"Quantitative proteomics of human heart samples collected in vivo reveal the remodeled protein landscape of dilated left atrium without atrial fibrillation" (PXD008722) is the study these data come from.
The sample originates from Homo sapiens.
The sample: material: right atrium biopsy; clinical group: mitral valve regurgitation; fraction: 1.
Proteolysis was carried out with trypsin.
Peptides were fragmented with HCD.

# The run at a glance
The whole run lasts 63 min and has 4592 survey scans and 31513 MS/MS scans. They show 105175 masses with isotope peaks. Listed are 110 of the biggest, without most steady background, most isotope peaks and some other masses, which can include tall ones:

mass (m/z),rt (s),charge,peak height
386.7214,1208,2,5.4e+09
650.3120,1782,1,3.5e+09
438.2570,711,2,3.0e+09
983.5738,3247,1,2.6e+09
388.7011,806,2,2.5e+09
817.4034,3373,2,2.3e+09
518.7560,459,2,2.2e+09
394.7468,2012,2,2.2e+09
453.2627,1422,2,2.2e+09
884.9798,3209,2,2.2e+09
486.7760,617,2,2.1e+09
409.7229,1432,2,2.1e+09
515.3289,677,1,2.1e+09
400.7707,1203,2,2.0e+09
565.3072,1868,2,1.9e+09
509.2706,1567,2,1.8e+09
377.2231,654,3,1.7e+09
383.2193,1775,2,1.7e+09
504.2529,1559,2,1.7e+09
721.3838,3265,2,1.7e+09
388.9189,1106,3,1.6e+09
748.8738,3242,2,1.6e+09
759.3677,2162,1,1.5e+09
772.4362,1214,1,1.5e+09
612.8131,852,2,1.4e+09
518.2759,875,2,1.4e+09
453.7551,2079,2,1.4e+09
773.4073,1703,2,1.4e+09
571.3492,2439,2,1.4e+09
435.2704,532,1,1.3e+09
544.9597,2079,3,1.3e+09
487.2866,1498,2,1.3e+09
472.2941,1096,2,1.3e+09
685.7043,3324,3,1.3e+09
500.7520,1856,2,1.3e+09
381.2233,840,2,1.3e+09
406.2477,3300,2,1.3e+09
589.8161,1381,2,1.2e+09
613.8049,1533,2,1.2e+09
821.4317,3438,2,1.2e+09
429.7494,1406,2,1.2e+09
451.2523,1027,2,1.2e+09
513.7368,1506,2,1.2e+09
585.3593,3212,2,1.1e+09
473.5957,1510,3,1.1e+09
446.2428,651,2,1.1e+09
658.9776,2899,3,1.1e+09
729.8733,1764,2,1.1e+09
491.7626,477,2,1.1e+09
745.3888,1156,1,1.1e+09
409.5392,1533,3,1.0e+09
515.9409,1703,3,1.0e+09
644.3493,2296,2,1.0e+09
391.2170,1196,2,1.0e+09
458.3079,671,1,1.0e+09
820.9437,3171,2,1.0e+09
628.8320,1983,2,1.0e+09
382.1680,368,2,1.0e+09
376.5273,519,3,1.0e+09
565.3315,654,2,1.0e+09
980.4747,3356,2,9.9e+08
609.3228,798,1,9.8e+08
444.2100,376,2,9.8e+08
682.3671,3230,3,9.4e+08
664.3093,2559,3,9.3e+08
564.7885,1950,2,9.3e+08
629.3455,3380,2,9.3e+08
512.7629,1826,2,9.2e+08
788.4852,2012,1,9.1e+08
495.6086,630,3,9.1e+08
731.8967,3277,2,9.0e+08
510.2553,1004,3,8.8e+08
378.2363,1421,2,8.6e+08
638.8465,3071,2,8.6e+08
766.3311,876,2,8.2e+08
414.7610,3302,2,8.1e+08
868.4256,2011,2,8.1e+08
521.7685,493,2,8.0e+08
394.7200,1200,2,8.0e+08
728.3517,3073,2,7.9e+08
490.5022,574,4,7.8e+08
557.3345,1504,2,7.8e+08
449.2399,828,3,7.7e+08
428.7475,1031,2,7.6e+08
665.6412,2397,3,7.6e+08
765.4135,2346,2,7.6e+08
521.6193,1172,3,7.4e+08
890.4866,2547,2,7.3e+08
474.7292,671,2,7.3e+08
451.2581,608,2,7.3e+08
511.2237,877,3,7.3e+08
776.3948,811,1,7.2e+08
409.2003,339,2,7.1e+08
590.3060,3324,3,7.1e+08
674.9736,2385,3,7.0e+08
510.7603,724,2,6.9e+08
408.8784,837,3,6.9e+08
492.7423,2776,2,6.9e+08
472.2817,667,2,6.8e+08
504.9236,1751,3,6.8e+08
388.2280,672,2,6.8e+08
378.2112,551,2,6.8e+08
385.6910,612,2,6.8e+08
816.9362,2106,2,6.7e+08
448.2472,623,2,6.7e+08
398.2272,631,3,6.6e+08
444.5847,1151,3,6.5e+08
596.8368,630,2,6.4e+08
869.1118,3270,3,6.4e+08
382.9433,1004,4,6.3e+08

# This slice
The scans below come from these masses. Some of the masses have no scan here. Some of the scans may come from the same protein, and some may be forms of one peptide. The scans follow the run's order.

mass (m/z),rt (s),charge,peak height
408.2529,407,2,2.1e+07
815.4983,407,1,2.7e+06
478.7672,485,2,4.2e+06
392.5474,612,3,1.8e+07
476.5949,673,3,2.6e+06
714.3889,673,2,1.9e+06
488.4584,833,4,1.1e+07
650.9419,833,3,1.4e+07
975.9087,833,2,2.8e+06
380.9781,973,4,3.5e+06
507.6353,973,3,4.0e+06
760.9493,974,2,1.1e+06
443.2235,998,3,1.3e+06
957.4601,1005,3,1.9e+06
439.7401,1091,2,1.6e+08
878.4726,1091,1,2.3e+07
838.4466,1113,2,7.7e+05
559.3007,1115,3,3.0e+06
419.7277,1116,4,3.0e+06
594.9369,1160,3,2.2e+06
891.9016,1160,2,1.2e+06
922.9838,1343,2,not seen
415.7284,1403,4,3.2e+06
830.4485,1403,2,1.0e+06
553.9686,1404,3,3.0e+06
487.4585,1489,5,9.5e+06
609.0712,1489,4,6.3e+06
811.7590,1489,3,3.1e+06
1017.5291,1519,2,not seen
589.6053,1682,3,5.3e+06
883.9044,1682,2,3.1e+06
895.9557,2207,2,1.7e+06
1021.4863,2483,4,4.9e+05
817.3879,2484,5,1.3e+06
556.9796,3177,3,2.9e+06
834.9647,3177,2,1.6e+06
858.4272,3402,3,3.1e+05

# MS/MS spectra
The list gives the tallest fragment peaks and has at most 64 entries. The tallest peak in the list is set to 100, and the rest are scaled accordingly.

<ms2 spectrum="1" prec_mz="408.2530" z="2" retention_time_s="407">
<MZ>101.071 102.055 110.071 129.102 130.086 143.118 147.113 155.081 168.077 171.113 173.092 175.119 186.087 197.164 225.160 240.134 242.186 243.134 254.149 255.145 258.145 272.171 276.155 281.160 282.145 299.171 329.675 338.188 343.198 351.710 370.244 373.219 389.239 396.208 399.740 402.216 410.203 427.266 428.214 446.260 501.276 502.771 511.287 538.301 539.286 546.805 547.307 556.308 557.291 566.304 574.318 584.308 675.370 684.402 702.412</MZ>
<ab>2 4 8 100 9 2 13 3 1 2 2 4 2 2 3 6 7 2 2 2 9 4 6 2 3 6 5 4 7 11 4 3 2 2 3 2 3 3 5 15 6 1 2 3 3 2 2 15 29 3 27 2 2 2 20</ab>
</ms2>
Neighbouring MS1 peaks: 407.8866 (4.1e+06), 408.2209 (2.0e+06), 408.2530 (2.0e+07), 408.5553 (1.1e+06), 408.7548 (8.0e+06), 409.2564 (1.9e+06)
Plausible peptides:
1) LKQGIEK (prob. 0.99)
Peak labels:
mz,ion
147.113,y1
276.155,y2
389.239,y3
446.260,y4
574.318,y5
702.412,y6
351.710,y6 2+
242.186,b2
370.244,b3
427.266,b4
129.102,y1-H2O
130.086,y1-NH3
258.145,y2-H2O
556.308,y5-H2O
557.291,y5-NH3
684.402,y6-H2O
343.198,y6-NH3 2+
225.160,b2-NH3
399.740,precursor-NH3 2+
143.118,internal GI-CO
171.113,internal GI
186.087,internal QG
243.134,internal IE
299.171,internal QGI
428.214,internal QGIE
101.071,immonium Q
102.055,immonium E

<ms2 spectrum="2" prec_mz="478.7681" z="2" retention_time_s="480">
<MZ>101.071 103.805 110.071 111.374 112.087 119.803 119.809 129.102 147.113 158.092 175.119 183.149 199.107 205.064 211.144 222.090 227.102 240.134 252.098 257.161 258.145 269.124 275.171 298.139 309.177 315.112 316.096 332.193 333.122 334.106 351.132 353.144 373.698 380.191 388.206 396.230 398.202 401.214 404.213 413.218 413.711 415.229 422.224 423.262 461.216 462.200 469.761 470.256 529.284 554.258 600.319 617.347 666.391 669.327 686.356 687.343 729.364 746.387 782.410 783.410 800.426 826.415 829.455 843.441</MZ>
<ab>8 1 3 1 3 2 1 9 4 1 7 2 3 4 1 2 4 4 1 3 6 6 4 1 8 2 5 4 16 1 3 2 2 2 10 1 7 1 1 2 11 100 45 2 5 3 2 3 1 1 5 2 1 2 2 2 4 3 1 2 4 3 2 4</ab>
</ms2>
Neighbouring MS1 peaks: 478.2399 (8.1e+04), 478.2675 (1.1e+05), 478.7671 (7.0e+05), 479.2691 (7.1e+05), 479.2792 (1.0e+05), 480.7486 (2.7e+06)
Plausible peptides:
1) IPEATNRR (prob. 0.95)
Peak labels:
mz,ion
175.119,y1
617.347,y5
309.177,y5 2+
746.387,y6
373.698,y6 2+
843.441,y7
422.224,y7 2+
211.144,b2
782.410,b7
158.092,y1-NH3
529.284,y4-NH3
600.319,y5-NH3
729.364,y6-NH3
826.415,y7-NH3
413.218,y7-H2O 2+
413.711,y7-NH3 2+
183.149,a2
469.761,precursor-H2O 2+
470.256,precursor-NH3 2+
298.139,internal PEA
669.327,internal PEATNR
112.087,immonium R-NH3

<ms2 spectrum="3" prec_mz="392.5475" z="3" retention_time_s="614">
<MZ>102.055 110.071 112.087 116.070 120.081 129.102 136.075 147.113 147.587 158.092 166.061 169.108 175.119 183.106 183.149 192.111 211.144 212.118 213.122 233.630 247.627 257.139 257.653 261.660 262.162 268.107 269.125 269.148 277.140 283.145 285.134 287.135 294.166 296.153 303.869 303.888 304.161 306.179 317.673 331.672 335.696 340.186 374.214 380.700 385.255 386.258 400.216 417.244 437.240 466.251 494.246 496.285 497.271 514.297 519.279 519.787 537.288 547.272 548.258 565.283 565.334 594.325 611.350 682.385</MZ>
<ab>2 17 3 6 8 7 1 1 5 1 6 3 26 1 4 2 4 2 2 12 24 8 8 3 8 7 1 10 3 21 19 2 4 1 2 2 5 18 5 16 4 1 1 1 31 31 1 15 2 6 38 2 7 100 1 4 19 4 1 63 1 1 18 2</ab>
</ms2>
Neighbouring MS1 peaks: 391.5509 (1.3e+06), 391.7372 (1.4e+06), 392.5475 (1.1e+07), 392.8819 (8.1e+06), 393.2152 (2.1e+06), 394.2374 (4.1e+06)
Plausible peptides:
1) HRAEAPPLER (prob. 0.99)
Peak labels:
mz,ion
175.119,y1
304.161,y2
417.244,y3
514.297,y4
257.653,y4 2+
611.350,y5
306.179,y5 2+
682.385,y6
519.787,y9 2+
294.166,b2
147.587,b2 2+
183.106,b3 2+
494.246,b4
247.627,b4 2+
565.283,b5
283.145,b5 2+
331.672,b6 2+
158.092,y1-NH3
287.135,y2-NH3
400.216,y3-NH3
496.285,y4-H2O
497.271,y4-NH3
594.325,y5-NH3
277.140,b2-NH3
547.272,b5-H2O
548.258,b5-NH3
466.251,a4
537.288,a5
183.149,internal PL-CO
211.144,internal PL
340.186,internal PLE
437.240,internal PPLE
102.055,immonium E
110.071,immonium H
112.087,immonium R-NH3

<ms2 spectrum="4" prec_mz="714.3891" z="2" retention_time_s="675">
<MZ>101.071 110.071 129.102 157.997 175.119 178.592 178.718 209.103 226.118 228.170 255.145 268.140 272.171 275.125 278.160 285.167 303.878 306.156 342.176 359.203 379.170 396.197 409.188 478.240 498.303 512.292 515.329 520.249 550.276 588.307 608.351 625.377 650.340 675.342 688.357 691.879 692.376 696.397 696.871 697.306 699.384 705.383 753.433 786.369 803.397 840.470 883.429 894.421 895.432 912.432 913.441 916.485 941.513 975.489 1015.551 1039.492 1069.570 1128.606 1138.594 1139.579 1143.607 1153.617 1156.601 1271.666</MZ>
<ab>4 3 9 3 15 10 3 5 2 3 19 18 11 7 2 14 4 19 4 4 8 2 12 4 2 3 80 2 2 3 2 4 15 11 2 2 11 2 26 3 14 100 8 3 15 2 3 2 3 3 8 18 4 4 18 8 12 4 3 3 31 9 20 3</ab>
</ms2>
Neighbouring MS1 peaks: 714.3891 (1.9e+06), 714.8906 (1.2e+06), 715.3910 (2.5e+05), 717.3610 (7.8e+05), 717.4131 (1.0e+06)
Plausible peptides:
1) QRQVLQSTQSPR (prob. 0.99)
Peak labels:
mz,ion
175.119,y1
272.171,y2
359.203,y3
588.307,y5
675.342,y6
803.397,y7
916.485,y8
1015.551,y9
1143.607,y10
285.167,b2
512.292,b4
625.377,b5
753.433,b6
840.470,b7
941.513,b8
1069.570,b9
1156.601,b10
255.145,y2-NH3
342.176,y3-NH3
786.369,y7-NH3
268.140,b2-NH3
396.197,b3-NH3
608.351,b5-NH3
1138.594,b10-H2O
1139.579,b10-NH3
101.071,a1
1128.606,a10
705.383,precursor-H2O 2+

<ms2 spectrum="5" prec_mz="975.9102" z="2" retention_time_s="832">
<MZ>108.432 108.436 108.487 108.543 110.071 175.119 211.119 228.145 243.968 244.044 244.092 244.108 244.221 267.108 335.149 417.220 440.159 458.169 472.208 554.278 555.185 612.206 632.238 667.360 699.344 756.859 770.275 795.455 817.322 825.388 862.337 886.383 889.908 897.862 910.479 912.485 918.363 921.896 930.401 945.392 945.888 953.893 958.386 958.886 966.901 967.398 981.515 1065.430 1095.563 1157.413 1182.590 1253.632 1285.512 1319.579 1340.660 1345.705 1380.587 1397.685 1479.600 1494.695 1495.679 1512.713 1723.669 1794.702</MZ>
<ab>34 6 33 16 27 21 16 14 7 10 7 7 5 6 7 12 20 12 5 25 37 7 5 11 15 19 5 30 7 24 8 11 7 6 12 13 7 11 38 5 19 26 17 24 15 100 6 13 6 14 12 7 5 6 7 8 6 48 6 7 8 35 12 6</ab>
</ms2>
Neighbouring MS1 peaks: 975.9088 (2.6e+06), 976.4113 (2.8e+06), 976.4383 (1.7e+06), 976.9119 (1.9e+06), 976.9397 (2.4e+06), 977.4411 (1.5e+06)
Plausible peptides:
1) ARGPTC[Carbamidomethyl]NEFTGQC[Carbamidomethyl]HC[Carbamidomethyl]R (prob. 0.99)
Peak labels:
mz,ion
175.119,y1
335.149,y2
472.208,y3
632.238,y4
817.322,y6
918.363,y7
1065.430,y8
1723.669,y14
862.337,y14 2+
228.145,b2
886.383,b8
1319.579,b12
1479.600,b13
211.119,b2-NH3
966.901,precursor-H2O 2+
967.398,precursor-NH3 2+
110.071,immonium H

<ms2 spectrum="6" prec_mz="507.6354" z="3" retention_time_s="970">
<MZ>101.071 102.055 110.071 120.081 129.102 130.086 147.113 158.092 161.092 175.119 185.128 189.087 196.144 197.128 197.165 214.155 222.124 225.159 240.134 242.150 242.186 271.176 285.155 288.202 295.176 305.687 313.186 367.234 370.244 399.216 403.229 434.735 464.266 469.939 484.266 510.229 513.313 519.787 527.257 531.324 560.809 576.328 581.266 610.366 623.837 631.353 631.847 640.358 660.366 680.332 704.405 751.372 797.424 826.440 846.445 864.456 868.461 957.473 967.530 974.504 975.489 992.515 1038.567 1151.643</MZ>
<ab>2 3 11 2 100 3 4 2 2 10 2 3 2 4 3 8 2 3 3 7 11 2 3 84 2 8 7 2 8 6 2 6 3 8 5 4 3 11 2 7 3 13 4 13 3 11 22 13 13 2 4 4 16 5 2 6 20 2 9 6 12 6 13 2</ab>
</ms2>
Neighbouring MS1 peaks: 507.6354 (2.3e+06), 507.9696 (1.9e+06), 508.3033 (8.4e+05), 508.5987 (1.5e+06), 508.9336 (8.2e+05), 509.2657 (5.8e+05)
Plausible peptides:
1) LKQLAVAHEKDIR (prob. 0.99)
Peak labels:
mz,ion
175.119,y1
288.202,y2
403.229,y3
531.324,y4
660.366,y5
797.424,y6
399.216,y6 2+
868.461,y7
434.735,y7 2+
967.530,y8
484.266,y8 2+
1038.567,y9
519.787,y9 2+
1151.643,y10
576.328,y10 2+
640.358,y11 2+
704.405,y12 2+
469.939,y12 3+
242.186,b2
370.244,b3
158.092,y1-NH3
271.176,y2-NH3
513.313,y4-H2O
631.353,y11-H2O 2+
631.847,y11-NH3 2+
225.159,b2-NH3
185.128,internal LA
214.155,internal QL-CO
242.150,internal QL
313.186,internal QLA
510.229,internal HEKD
101.071,immonium Q
102.055,immonium E
110.071,immonium H

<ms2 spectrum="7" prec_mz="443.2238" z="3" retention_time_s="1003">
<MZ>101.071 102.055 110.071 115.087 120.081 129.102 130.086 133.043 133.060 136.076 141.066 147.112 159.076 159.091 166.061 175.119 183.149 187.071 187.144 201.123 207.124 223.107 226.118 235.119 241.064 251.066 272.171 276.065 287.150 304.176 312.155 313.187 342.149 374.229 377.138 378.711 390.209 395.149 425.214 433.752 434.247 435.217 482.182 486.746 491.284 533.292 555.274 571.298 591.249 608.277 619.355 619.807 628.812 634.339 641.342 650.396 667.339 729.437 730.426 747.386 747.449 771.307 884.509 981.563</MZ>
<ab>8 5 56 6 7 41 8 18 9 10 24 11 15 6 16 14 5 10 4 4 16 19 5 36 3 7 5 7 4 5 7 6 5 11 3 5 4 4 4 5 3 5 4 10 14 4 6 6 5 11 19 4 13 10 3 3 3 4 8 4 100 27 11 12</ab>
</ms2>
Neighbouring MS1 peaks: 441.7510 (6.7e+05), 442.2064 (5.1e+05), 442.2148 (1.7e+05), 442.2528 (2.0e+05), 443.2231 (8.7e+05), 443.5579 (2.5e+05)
Plausible peptides:
1) ADC[Carbamidomethyl]PHPIRFSK (prob. 0.99)
Peak labels:
mz,ion
147.112,y1
650.396,y5
747.449,y6
374.229,y6 2+
884.509,y7
981.563,y8
491.284,y8 2+
571.298,y9 2+
628.812,y10 2+
187.071,b2
129.102,y1-H2O
130.086,y1-NH3
729.437,y6-H2O
730.426,y6-NH3
433.752,y7-H2O 2+
434.247,y7-NH3 2+
619.807,y10-H2O 2+
159.076,a2
207.124,internal PH-CO
235.119,internal PH
276.065,internal DC[Carbamidomethyl]
304.176,internal RF
395.149,internal C[Carbamidomethyl]PH
110.071,immonium H
120.081,immonium F
133.043,immonium C(cam)

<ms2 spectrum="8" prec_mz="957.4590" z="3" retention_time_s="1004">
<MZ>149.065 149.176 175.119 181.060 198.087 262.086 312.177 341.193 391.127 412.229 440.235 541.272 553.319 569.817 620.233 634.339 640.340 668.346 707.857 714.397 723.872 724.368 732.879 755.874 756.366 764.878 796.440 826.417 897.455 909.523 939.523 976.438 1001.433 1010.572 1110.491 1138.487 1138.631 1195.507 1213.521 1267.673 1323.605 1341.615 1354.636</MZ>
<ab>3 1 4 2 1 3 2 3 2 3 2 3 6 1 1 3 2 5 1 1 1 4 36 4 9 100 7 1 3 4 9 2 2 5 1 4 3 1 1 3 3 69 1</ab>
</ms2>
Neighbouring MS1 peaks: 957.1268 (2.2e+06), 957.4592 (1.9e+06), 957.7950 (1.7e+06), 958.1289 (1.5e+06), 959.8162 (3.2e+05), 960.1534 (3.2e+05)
Plausible peptides: no reliable match

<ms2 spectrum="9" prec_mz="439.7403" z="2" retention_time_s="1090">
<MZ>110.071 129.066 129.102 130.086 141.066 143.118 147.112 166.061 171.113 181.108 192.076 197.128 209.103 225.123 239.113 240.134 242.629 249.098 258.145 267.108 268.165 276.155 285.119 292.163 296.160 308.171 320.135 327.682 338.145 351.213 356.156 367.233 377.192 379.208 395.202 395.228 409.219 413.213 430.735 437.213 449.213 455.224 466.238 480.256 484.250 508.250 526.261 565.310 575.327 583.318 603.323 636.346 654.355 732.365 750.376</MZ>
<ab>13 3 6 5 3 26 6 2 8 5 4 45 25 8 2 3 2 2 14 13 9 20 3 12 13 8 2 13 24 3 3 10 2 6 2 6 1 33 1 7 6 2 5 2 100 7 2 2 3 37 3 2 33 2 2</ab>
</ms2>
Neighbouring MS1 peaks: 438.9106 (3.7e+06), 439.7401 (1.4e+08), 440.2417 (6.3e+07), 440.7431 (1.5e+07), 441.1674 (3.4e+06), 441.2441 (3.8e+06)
Plausible peptides:
1) [Gln->pyro-Glu]-QLAVAHEK (prob. 0.99)
Peak labels:
mz,ion
147.112,y1
276.155,y2
413.213,y3
484.250,y4
242.629,y4 2+
583.318,y5
292.163,y5 2+
654.355,y6
327.682,y6 2+
225.123,b2
296.160,b3
395.228,b4
603.323,b6
732.365,b7
129.102,y1-H2O
130.086,y1-NH3
258.145,y2-H2O
395.202,y3-H2O
466.238,y4-H2O
565.310,y5-H2O
636.346,y6-H2O
197.128,a2
268.165,a3
367.233,a4
575.327,a6
430.735,precursor-H2O 2+
143.118,internal AV-CO
171.113,internal AV
181.108,internal AH-CO
209.103,internal AH
239.113,internal HE-CO
249.098,internal HE-H2O
267.108,internal HE
308.171,internal VAH
320.135,internal AHE-H2O
338.145,internal AHE
379.208,internal AVAH
437.213,internal VAHE
110.071,immonium H

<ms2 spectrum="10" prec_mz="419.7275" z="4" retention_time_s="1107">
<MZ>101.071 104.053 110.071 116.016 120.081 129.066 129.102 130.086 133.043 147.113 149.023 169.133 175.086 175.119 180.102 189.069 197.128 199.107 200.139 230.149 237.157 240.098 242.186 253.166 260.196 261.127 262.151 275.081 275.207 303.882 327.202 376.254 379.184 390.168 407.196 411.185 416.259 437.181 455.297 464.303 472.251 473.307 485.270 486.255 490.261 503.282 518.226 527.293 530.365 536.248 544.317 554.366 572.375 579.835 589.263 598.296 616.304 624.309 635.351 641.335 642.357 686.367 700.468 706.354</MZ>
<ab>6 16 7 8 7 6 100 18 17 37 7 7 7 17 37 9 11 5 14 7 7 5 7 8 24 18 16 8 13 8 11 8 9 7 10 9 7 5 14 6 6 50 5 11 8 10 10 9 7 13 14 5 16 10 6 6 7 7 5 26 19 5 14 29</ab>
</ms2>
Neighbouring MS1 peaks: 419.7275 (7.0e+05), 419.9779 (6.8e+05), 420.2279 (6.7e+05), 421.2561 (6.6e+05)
Plausible peptides:
1) LM[Oxidation]EQAC[Carbamidomethyl]NIKVPTKK (prob. 0.99)
Peak labels:
mz,ion
147.113,y1
275.207,y2
376.254,y3
473.307,y4
237.157,y4 2+
572.375,y5
700.468,y6
464.303,y8 2+
544.317,y9 2+
579.835,y10 2+
261.127,b2
390.168,b3
518.226,b4
589.263,b5
129.102,y1-H2O
130.086,y1-NH3
455.297,y4-H2O
554.366,y5-H2O
635.351,y11-NH3 2+
197.128,b2-CH4SO
327.202,internal PTK
101.071,immonium Q
104.053,immonium M
133.043,immonium C(cam)

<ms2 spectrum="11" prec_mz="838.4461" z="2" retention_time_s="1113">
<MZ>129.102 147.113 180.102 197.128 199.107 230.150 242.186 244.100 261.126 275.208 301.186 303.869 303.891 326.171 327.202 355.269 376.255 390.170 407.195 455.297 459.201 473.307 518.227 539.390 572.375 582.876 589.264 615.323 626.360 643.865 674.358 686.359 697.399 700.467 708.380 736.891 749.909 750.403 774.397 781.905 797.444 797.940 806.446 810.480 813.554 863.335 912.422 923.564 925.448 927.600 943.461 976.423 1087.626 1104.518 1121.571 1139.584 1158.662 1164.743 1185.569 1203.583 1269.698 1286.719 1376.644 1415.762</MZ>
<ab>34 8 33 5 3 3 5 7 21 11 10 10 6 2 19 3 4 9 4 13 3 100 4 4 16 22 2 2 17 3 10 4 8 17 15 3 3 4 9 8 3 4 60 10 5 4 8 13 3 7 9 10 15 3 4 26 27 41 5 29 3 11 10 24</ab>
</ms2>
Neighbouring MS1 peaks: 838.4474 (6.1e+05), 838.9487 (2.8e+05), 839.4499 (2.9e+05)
The same neutral mass as scan 10, at another charge and at about the same time. The peaks in common include scan 10's b4, b5, y1, y2, y3, y4, y5 and y6.
Plausible peptides:
1) LM[Oxidation]EQAC[Carbamidomethyl]NIKVPTKK (prob. 0.99)
Peak labels:
mz,ion
147.113,y1
275.208,y2
376.255,y3
473.307,y4
572.375,y5
700.467,y6
813.554,y7
927.600,y8
1087.626,y9
1158.662,y10
1286.719,y11
643.865,y11 2+
1415.762,y12
708.380,y12 2+
781.905,y13 2+
261.126,b2
390.170,b3
518.227,b4
589.264,b5
863.335,b7
976.423,b8
1104.518,b9
1203.583,b10
129.102,y1-H2O
455.297,y4-H2O
1269.698,y11-NH3
749.909,y13-CH4SO 2+
197.128,b2-CH4SO
326.171,b3-CH4SO
912.422,b8-CH4SO
1139.584,b10-CH4SO
1185.569,b10-H2O
806.446,precursor-CH4SO 2+
199.107,internal PT
230.150,internal TK
242.186,internal IK
327.202,internal PTK
459.201,internal AC[Carbamidomethyl]NI

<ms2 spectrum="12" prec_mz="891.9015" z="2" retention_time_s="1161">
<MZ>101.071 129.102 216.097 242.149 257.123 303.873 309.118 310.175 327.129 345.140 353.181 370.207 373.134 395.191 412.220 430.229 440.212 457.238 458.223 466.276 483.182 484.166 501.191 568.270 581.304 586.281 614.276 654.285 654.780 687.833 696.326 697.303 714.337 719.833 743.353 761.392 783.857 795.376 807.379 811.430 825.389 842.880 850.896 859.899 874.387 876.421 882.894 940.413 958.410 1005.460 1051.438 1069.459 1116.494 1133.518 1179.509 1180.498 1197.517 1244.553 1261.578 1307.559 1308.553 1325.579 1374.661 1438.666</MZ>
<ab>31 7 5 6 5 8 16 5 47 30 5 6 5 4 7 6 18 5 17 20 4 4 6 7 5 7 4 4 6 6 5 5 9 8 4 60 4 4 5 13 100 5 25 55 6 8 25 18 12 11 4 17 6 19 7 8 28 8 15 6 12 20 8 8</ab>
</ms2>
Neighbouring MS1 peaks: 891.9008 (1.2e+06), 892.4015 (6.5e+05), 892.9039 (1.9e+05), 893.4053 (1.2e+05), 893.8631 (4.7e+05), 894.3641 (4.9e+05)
Plausible peptides:
1) ESQLQQEDPM[Oxidation]DRYK (prob. 0.99)
Peak labels:
mz,ion
310.175,y2
466.276,y3
581.304,y4
825.389,y6
940.413,y7
1069.459,y8
1197.517,y9
1325.579,y10
1438.666,y11
719.833,y11 2+
783.857,y12 2+
345.140,b3
458.223,b4
586.281,b5
714.337,b6
958.410,b8
129.102,y1-H2O
761.392,y6-CH4SO
807.379,y6-H2O
876.421,y7-CH4SO
1005.460,y8-CH4SO
1133.518,y9-CH4SO
1179.509,y9-H2O
1180.498,y9-NH3
1261.578,y10-CH4SO
1307.559,y10-H2O
1308.553,y10-NH3
654.285,y10-H2O 2+
654.780,y10-NH3 2+
1374.661,y11-CH4SO
687.833,y11-CH4SO 2+
327.129,b3-H2O
440.212,b4-H2O
568.270,b5-H2O
696.326,b6-H2O
430.229,a4
859.899,precursor-CH4SO 2+
882.894,precursor-H2O 2+
216.097,internal SQ
242.149,internal QL
257.123,internal QQ
370.207,internal QLQ
373.134,internal QED
457.238,internal SQLQ
501.191,internal QQED
101.071,immonium Q

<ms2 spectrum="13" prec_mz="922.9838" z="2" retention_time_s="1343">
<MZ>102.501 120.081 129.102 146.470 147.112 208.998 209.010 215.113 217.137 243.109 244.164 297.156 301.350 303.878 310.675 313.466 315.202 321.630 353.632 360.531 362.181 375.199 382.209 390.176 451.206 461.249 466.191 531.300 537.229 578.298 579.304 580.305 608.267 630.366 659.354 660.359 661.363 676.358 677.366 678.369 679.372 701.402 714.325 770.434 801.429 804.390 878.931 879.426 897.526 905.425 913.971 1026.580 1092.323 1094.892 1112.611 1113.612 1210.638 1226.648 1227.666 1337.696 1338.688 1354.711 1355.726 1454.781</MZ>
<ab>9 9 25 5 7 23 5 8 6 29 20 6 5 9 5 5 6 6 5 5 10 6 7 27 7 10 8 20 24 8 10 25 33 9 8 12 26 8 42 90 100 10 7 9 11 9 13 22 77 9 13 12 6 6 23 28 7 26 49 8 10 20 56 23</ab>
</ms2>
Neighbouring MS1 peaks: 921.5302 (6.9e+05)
Plausible peptides:
1) GGGAFVQNSQPVAVRGGGGK at M+2 (prob. 0.99)
Peak labels:
mz,ion
147.112,y1
375.199,y5
531.300,y6
630.366,y7
701.402,y8
897.526,y10
1112.611,y12
1226.648,y13
1354.711,y14
243.109,b4
390.176,b5
129.102,y1-H2O
1337.696,y14-NH3
714.325,b8-NH3
215.113,a4
362.181,a5
120.081,immonium F
1113.612,y12 M+1
1338.688,y14-NH3 M+1
1355.726,y14 M+1

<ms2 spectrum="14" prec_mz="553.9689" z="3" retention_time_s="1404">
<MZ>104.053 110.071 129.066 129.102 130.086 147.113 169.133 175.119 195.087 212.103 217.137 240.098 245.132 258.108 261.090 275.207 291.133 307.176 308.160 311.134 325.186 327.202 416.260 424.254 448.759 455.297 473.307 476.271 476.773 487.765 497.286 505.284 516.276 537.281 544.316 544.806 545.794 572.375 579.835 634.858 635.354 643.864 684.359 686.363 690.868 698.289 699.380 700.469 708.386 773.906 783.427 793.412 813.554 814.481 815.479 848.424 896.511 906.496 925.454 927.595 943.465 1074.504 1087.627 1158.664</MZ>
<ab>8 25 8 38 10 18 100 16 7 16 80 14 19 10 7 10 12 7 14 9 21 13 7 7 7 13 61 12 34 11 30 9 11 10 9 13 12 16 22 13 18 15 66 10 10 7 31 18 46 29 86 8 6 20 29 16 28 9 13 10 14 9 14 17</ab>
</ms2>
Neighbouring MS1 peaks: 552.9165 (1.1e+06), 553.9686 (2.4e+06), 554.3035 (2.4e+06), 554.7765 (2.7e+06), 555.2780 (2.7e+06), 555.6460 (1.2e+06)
Compared with scan 11, the neutral mass is about 15.99 Da lighter. Recurring here: scan 11's y5, y6, y7, y8, y9, y10, y11 2+ and y12 2+. Moved by the same mass, divided by the ion's charge: that scan's b2 to 245.132, y13 2+ to 773.906.
Plausible peptides:
1) LMEQAC[Carbamidomethyl]NIKVPTKK (prob. 0.99)
Peak labels:
mz,ion
147.113,y1
275.207,y2
473.307,y4
572.375,y5
700.469,y6
813.554,y7
927.595,y8
1087.627,y9
544.316,y9 2+
1158.664,y10
579.835,y10 2+
643.864,y11 2+
708.386,y12 2+
773.906,y13 2+
516.276,y13 3+
245.132,b2
129.102,y1-H2O
130.086,y1-NH3
455.297,y4-H2O
634.858,y11-H2O 2+
635.354,y11-NH3 2+
699.380,y12-H2O 2+
217.137,a2
327.202,internal PTK
104.053,immonium M

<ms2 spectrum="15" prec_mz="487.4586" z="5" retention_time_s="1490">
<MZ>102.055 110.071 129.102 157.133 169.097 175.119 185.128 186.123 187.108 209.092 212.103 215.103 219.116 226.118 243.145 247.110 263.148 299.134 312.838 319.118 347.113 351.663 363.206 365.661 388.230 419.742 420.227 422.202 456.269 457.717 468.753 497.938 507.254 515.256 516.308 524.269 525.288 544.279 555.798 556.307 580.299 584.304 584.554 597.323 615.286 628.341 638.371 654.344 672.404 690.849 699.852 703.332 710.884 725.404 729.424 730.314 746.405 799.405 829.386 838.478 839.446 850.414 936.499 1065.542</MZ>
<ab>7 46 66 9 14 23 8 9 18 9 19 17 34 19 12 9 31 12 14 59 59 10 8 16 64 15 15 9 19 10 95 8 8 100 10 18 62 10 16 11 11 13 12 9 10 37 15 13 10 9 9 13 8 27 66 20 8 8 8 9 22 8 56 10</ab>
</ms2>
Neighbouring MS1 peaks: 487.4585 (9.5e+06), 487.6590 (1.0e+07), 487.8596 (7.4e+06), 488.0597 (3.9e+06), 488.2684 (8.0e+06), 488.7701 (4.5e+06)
Plausible peptides:
1) VDGKEYHLAINKEPNSLHGGVR (prob. 0.99)
Peak labels:
mz,ion
175.119,y1
388.230,y4
525.288,y5
263.148,y5 2+
638.371,y6
725.404,y7
363.206,y7 2+
839.446,y8
420.227,y8 2+
936.499,y9
468.753,y9 2+
312.838,y9 3+
1065.542,y10
597.323,y11 2+
654.344,y12 2+
710.884,y13 2+
746.405,y14 2+
497.938,y14 3+
215.103,b2
829.386,b7
507.254,b9 2+
524.269,y10-H2O 2+
187.108,a2
157.133,internal LA-CO
185.128,internal LA
186.123,internal GK
212.103,internal PN
243.145,internal NK
299.134,internal PNS
102.055,immonium E
110.071,immonium H

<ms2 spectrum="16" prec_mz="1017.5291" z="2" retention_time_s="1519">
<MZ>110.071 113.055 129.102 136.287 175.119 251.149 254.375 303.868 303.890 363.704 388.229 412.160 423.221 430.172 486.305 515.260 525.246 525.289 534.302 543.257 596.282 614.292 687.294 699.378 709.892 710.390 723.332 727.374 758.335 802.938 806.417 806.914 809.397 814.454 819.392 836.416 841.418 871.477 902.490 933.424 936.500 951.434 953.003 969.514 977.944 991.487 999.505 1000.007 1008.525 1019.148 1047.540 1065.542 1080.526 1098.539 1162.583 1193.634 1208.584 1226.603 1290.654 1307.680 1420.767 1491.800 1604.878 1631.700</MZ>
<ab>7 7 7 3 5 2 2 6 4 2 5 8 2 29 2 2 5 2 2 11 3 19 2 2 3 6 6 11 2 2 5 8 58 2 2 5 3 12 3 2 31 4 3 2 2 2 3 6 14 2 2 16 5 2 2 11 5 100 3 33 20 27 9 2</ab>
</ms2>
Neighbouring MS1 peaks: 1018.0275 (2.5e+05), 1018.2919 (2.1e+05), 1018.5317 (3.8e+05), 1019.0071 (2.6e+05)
Against scan 15, the neutral mass is about 399.21 Da lighter. The peaks in common include that scan's y1, y4, y5, y9 and y10. Moved by the same mass: scan 15's b7 to 430.172 (b3 here).
Plausible peptides:
1) EYHLAINKEPNSLHGGVR (prob. 0.99)
Peak labels:
mz,ion
175.119,y1
388.229,y4
525.289,y5
936.500,y9
1065.542,y10
1193.634,y11
1307.680,y12
1420.767,y13
1491.800,y14
1604.878,y15
802.938,y15 2+
871.477,y16 2+
953.003,y17 2+
430.172,b3
543.257,b4
614.292,b5
727.374,b6
841.418,b7
969.514,b8
1047.540,y10-H2O
1290.654,y12-NH3
412.160,b3-H2O
525.246,b4-H2O
596.282,b5-H2O
515.260,a4
699.378,a6
1008.525,precursor-H2O 2+
251.149,internal HL
110.071,immonium H

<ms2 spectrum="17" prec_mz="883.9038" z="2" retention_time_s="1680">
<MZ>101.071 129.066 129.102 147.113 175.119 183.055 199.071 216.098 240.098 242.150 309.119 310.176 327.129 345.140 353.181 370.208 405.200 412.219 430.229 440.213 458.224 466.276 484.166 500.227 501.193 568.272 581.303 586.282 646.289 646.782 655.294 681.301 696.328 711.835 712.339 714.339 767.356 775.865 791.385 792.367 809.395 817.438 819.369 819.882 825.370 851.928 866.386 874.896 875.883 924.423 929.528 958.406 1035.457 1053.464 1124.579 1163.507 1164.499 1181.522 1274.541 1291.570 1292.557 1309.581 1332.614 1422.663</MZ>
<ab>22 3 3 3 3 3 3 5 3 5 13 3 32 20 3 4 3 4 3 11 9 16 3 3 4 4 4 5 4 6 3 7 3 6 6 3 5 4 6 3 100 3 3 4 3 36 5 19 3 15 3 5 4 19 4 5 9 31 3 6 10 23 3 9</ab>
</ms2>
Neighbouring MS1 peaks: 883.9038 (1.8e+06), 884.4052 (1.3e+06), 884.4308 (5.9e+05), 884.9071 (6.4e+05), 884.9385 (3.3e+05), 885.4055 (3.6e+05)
Relative to scan 12, this peptide measures about 16.00 Da lighter. Recurring here: that scan's b3, b4, b5, b6, b8, y2, y3 and y4. Shifted by that mass: that scan's y6 to 809.395, y7 to 924.423, y8 to 1053.464, y9 to 1181.522, y10 to 1309.581.
Plausible peptides:
1) ESQLQQEDPMDRYK (prob. 0.99)
Peak labels:
mz,ion
147.113,y1
310.176,y2
466.276,y3
581.303,y4
712.339,y5
809.395,y6
924.423,y7
1053.464,y8
1181.522,y9
1309.581,y10
655.294,y10 2+
1422.663,y11
711.835,y11 2+
775.865,y12 2+
345.140,b3
458.224,b4
586.282,b5
714.339,b6
958.406,b8
129.102,y1-H2O
791.385,y6-H2O
792.367,y6-NH3
1035.457,y8-H2O
1163.507,y9-H2O
1164.499,y9-NH3
1291.570,y10-H2O
1292.557,y10-NH3
646.289,y10-H2O 2+
646.782,y10-NH3 2+
767.356,y12-NH3 2+
199.071,b2-H2O
327.129,b3-H2O
440.213,b4-H2O
568.272,b5-H2O
696.328,b6-H2O
825.370,b7-H2O
430.229,a4
874.896,precursor-H2O 2+
216.098,internal SQ
242.150,internal QL
370.208,internal QLQ
500.227,internal PMDR
501.193,internal QQED
101.071,immonium Q

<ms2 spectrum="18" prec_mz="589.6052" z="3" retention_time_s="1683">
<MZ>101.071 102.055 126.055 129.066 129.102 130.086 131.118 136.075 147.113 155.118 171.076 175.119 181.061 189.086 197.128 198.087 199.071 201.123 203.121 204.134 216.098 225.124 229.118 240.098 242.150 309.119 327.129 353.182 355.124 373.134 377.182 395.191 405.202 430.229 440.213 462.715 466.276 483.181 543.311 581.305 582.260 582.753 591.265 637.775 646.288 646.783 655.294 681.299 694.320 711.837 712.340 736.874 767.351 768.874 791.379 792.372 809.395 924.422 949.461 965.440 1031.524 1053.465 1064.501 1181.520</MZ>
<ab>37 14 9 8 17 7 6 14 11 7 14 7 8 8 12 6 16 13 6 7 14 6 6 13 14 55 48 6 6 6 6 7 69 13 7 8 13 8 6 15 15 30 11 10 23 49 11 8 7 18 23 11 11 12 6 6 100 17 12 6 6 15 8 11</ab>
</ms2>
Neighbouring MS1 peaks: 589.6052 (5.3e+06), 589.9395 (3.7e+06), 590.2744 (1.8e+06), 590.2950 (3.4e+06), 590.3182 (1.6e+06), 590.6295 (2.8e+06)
Same neutral mass as scan 17, in a different charge state and at about the same time. The peaks in common include that scan's y4, y5, y6, y7, y8, y9, y10 2+ and y11 2+.
Plausible peptides:
1) ESQLQQEDPMDRYK (prob. 0.99)
Peak labels:
mz,ion
147.113,y1
466.276,y3
581.305,y4
712.340,y5
809.395,y6
405.202,y6 2+
924.422,y7
462.715,y7 2+
1053.465,y8
1181.520,y9
591.265,y9 2+
655.294,y10 2+
711.837,y11 2+
129.102,y1-H2O
130.086,y1-NH3
791.379,y6-H2O
792.372,y6-NH3
582.260,y9-H2O 2+
582.753,y9-NH3 2+
646.288,y10-H2O 2+
646.783,y10-NH3 2+
767.351,y12-NH3 2+
199.071,b2-H2O
327.129,b3-H2O
440.213,b4-H2O
102.055,a1
189.086,a2
198.087,internal SQ-H2O
216.098,internal SQ
242.150,internal QL
355.124,internal QED-H2O
373.134,internal QED
101.071,immonium Q
136.075,immonium Y

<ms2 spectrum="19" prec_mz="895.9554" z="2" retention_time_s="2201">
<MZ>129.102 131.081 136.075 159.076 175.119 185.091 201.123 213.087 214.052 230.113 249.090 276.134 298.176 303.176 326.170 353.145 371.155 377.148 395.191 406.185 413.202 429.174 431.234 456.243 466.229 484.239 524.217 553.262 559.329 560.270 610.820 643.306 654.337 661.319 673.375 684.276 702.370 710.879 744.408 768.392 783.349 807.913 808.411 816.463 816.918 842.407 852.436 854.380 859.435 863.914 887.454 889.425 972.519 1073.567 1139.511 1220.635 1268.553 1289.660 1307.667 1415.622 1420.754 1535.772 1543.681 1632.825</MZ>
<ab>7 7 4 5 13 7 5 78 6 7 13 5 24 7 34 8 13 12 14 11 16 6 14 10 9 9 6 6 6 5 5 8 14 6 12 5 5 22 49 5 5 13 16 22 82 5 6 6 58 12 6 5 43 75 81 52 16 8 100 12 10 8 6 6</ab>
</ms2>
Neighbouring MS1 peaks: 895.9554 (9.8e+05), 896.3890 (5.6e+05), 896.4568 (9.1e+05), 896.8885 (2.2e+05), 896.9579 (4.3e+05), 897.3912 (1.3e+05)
Plausible peptides:
1) SAPDISFTIDANKQQR (prob. 0.99)
Peak labels:
mz,ion
175.119,y1
303.176,y2
431.234,y3
559.329,y4
673.375,y5
744.408,y6
859.435,y7
972.519,y8
1073.567,y9
1220.635,y10
610.820,y10 2+
1307.667,y11
654.337,y11 2+
1420.754,y12
710.879,y12 2+
1535.772,y13
768.392,y13 2+
1632.825,y14
816.918,y14 2+
852.436,y15 2+
159.076,b2
371.155,b4
484.239,b5
842.407,y7-NH3
1289.660,y11-H2O
702.370,y12-NH3 2+
807.913,y14-H2O 2+
808.411,y14-NH3 2+
353.145,b4-H2O
466.229,b5-H2O
553.262,b6-H2O
131.081,a2
456.243,a5
185.091,internal PD-CO
201.123,internal IS
213.087,internal PD
326.170,internal PDI
413.202,internal PDIS
560.270,internal PDISF
661.319,internal PDISFT

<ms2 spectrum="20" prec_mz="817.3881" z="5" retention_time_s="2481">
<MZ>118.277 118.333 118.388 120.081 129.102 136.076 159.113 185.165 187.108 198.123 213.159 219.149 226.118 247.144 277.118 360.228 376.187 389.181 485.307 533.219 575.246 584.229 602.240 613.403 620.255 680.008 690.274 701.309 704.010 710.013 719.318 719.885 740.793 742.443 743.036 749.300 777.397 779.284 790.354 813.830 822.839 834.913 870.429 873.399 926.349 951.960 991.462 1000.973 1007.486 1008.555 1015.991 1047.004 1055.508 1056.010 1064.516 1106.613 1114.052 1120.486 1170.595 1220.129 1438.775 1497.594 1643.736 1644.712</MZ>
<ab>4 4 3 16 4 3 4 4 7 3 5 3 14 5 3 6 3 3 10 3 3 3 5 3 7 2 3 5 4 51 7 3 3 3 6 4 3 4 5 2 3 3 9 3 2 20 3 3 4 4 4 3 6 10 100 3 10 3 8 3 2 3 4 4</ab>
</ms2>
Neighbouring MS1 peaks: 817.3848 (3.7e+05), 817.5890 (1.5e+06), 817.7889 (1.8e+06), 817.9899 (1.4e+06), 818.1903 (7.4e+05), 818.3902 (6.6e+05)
Plausible peptides:
1) VSGSSDSVATM[Oxidation]NSEEFVLVPQYADDNSTKHEEKPQLK (prob. 0.99)
Peak labels:
mz,ion
485.307,y4
613.403,y5
742.443,y6
719.885,y12 2+
777.397,y13 2+
834.913,y14 2+
870.429,y15 2+
951.960,y16 2+
1015.991,y17 2+
1064.516,y18 2+
710.013,y18 3+
1114.052,y19 2+
743.036,y19 3+
1170.595,y20 2+
1220.129,y21 2+
187.108,b2
533.219,b6
620.255,b7
719.318,b8
790.354,b9
1497.594,b15
129.102,y1-H2O
1007.486,y17-NH3 2+
1055.508,y18-H2O 2+
1056.010,y18-NH3 2+
226.118,b3-H2O
602.240,b7-H2O
701.309,b8-H2O
873.399,b10-H2O
159.113,a2
185.165,internal VL-CO
213.159,internal VL
219.149,internal FV-CO
247.144,internal FV
277.118,internal EF
360.228,internal FVL
376.187,internal EFV
389.181,internal PQY
575.246,internal PQYAD
690.274,internal PQYADD
120.081,immonium F
136.076,immonium Y

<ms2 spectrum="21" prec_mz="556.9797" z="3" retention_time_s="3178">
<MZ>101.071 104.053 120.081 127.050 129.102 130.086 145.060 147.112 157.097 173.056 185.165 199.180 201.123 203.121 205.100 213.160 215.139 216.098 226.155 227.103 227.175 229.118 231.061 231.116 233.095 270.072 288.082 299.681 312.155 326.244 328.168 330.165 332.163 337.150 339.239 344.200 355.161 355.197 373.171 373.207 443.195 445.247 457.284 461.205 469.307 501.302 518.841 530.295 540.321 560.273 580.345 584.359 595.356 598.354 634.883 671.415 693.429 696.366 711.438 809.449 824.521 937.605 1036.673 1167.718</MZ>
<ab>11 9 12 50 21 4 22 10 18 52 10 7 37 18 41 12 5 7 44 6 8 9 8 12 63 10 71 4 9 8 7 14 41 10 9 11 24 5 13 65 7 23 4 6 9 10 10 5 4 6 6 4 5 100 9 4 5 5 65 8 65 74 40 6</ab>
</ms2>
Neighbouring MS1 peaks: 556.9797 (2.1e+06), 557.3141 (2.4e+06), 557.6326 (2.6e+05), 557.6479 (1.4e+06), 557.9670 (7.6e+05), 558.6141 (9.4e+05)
Plausible peptides:
1) GDDITMVLILPKPEK (prob. 0.99)
Peak labels:
mz,ion
147.112,y1
373.207,y3
501.302,y4
598.354,y5
299.681,y5 2+
711.438,y6
824.521,y7
937.605,y8
469.307,y8 2+
1036.673,y9
518.841,y9 2+
1167.718,y10
584.359,y10 2+
634.883,y11 2+
173.056,b2
288.082,b3
129.102,y1-H2O
130.086,y1-NH3
355.197,y3-H2O
580.345,y5-H2O
693.429,y6-H2O
270.072,b3-H2O
145.060,a2
185.165,internal VL-CO
199.180,internal LI-CO
201.123,internal DI-CO
203.121,internal MV-CO
205.100,internal TM-CO
213.160,internal VL
215.139,internal IT
226.155,internal PK
227.103,internal PE
227.175,internal LI
229.118,internal DI
231.061,internal DD
231.116,internal MV
233.095,internal TM
312.155,internal DIT-H2O
326.244,internal VLI
330.165,internal DIT
332.163,internal TMV
339.239,internal LPK
344.200,internal MVL
445.247,internal ITMV
457.284,internal MVLI
461.205,internal DITM
104.053,immonium M

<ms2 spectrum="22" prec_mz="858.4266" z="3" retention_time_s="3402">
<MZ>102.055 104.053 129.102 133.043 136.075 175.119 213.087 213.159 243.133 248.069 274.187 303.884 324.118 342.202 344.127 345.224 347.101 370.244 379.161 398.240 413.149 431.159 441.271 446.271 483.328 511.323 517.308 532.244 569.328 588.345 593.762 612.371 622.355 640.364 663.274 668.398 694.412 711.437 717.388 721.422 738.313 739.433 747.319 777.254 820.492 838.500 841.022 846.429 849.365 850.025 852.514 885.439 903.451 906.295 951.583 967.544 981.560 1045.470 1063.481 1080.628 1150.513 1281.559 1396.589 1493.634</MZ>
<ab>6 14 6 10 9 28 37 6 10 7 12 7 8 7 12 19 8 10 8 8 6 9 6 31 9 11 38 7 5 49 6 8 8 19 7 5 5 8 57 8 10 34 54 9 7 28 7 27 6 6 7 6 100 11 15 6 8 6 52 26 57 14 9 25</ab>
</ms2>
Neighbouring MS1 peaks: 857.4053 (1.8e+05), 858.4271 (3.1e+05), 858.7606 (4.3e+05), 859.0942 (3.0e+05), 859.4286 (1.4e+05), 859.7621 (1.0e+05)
Plausible peptides:
1) AGVGLLEVVLEPDMSC[Carbamidomethyl]GEEAATAVR (prob. 0.99)
Peak labels:
mz,ion
175.119,y1
274.187,y2
345.224,y3
446.271,y4
517.308,y5
588.345,y6
717.388,y7
846.429,y8
903.451,y9
1063.481,y10
532.244,y10 2+
1150.513,y11
1281.559,y12
1396.589,y13
1493.634,y14
747.319,y14 2+
398.240,b5
511.323,b6
640.364,b7
739.433,b8
838.500,b9
951.583,b10
1080.628,b11
885.439,y9-H2O
1045.470,y10-H2O
738.313,y14-H2O 2+
622.355,b7-H2O
721.422,b8-H2O
820.492,b9-H2O
370.244,a5
483.328,a6
612.371,a7
711.437,a8
213.087,internal PD
213.159,internal VL
243.133,internal LE
248.069,internal SC[Carbamidomethyl]
342.202,internal LEV
344.127,internal PDM
347.101,internal C[Carbamidomethyl]GE
431.159,internal PDMS
441.271,internal LEVV
102.055,immonium E
104.053,immonium M
133.043,immonium C(cam)

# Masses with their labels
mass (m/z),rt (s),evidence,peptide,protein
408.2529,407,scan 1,LKQGIEK,RABGAP1L
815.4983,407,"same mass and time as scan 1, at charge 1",LKQGIEK,RABGAP1L
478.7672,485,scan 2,IPEATNRR,SERPINC1
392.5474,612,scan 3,HRAEAPPLER,PRKRA
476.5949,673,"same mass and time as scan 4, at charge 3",QRQVLQSTQSPR,PALM2AKAP2
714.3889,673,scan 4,QRQVLQSTQSPR,PALM2AKAP2
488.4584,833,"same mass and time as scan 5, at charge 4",ARGPTC[Carbamidomethyl]NEFTGQC[Carbamidomethyl]HC[Carbamidomethyl]R,LAMB2
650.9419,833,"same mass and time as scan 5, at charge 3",ARGPTC[Carbamidomethyl]NEFTGQC[Carbamidomethyl]HC[Carbamidomethyl]R,LAMB2
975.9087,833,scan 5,ARGPTC[Carbamidomethyl]NEFTGQC[Carbamidomethyl]HC[Carbamidomethyl]R,LAMB2
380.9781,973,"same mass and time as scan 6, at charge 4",LKQLAVAHEKDIR,ETFDH
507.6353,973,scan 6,LKQLAVAHEKDIR,ETFDH
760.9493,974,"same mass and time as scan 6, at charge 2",LKQLAVAHEKDIR,ETFDH
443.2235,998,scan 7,ADC[Carbamidomethyl]PHPIRFSK,TRAPPC11
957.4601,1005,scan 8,unlabelled,-
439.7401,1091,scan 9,[Gln->pyro-Glu]-QLAVAHEK,ETFDH
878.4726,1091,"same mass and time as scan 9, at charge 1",[Gln->pyro-Glu]-QLAVAHEK,ETFDH
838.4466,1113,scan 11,LM[Oxidation]EQAC[Carbamidomethyl]NIKVPTKK,RABGAP1L
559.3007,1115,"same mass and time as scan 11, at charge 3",LM[Oxidation]EQAC[Carbamidomethyl]NIKVPTKK,RABGAP1L
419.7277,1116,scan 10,LM[Oxidation]EQAC[Carbamidomethyl]NIKVPTKK,RABGAP1L
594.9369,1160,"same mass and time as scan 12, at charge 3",ESQLQQEDPM[Oxidation]DRYK,RABGAP1L
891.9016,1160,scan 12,ESQLQQEDPM[Oxidation]DRYK,RABGAP1L
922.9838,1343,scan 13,GGGAFVQNSQPVAVRGGGGK at M+2,KIF5B
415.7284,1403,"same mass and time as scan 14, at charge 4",LMEQAC[Carbamidomethyl]NIKVPTKK,RABGAP1L
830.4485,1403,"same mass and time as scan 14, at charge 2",LMEQAC[Carbamidomethyl]NIKVPTKK,RABGAP1L
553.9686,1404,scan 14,LMEQAC[Carbamidomethyl]NIKVPTKK,RABGAP1L
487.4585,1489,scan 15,VDGKEYHLAINKEPNSLHGGVR,GALM
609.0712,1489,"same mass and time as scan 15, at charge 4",VDGKEYHLAINKEPNSLHGGVR,GALM
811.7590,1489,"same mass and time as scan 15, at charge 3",VDGKEYHLAINKEPNSLHGGVR,GALM
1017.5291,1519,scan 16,EYHLAINKEPNSLHGGVR,GALM
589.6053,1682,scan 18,ESQLQQEDPMDRYK,RABGAP1L
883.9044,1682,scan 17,ESQLQQEDPMDRYK,RABGAP1L
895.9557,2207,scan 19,SAPDISFTIDANKQQR,DTNA
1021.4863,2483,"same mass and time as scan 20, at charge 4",VSGSSDSVATM[Oxidation]NSEEFVLVPQYADDNSTKHEEKPQLK,RABGAP1L
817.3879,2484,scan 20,VSGSSDSVATM[Oxidation]NSEEFVLVPQYADDNSTKHEEKPQLK,RABGAP1L
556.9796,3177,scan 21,GDDITMVLILPKPEK,SERPINC1
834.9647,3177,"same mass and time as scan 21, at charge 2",GDDITMVLILPKPEK,SERPINC1
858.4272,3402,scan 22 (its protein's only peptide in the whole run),AGVGLLEVVLEPDMSC[Carbamidomethyl]GEEAATAVR,GATB (rests on one peptide)

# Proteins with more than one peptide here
- Scans 1, 10, 11, 12, 14, 17, 18 and 20: 4 peptides of Rab GTPase-activating protein 1-like (RABGAP1L, Q5R372). These scans cover residues 10-46, 305-311, 772-785 and 798-811 of its 815 residues.
- Scans 2 and 21: 2 peptides of Antithrombin-III (SERPINC1, P01008). These scans cover residues 72-79 and 308-322 of its 464 residues.
- Scans 6 and 9: 2 peptides of Electron transfer flavoprotein-ubiquinone oxidoreductase, mitochondrial (ETFDH, Q16134). These scans cover residues 87-99 of its 617 residues.
- Scans 15 and 16: 2 peptides of Galactose mutarotase (GALM, Q96C23). These scans cover residues 90-111 of its 342 residues.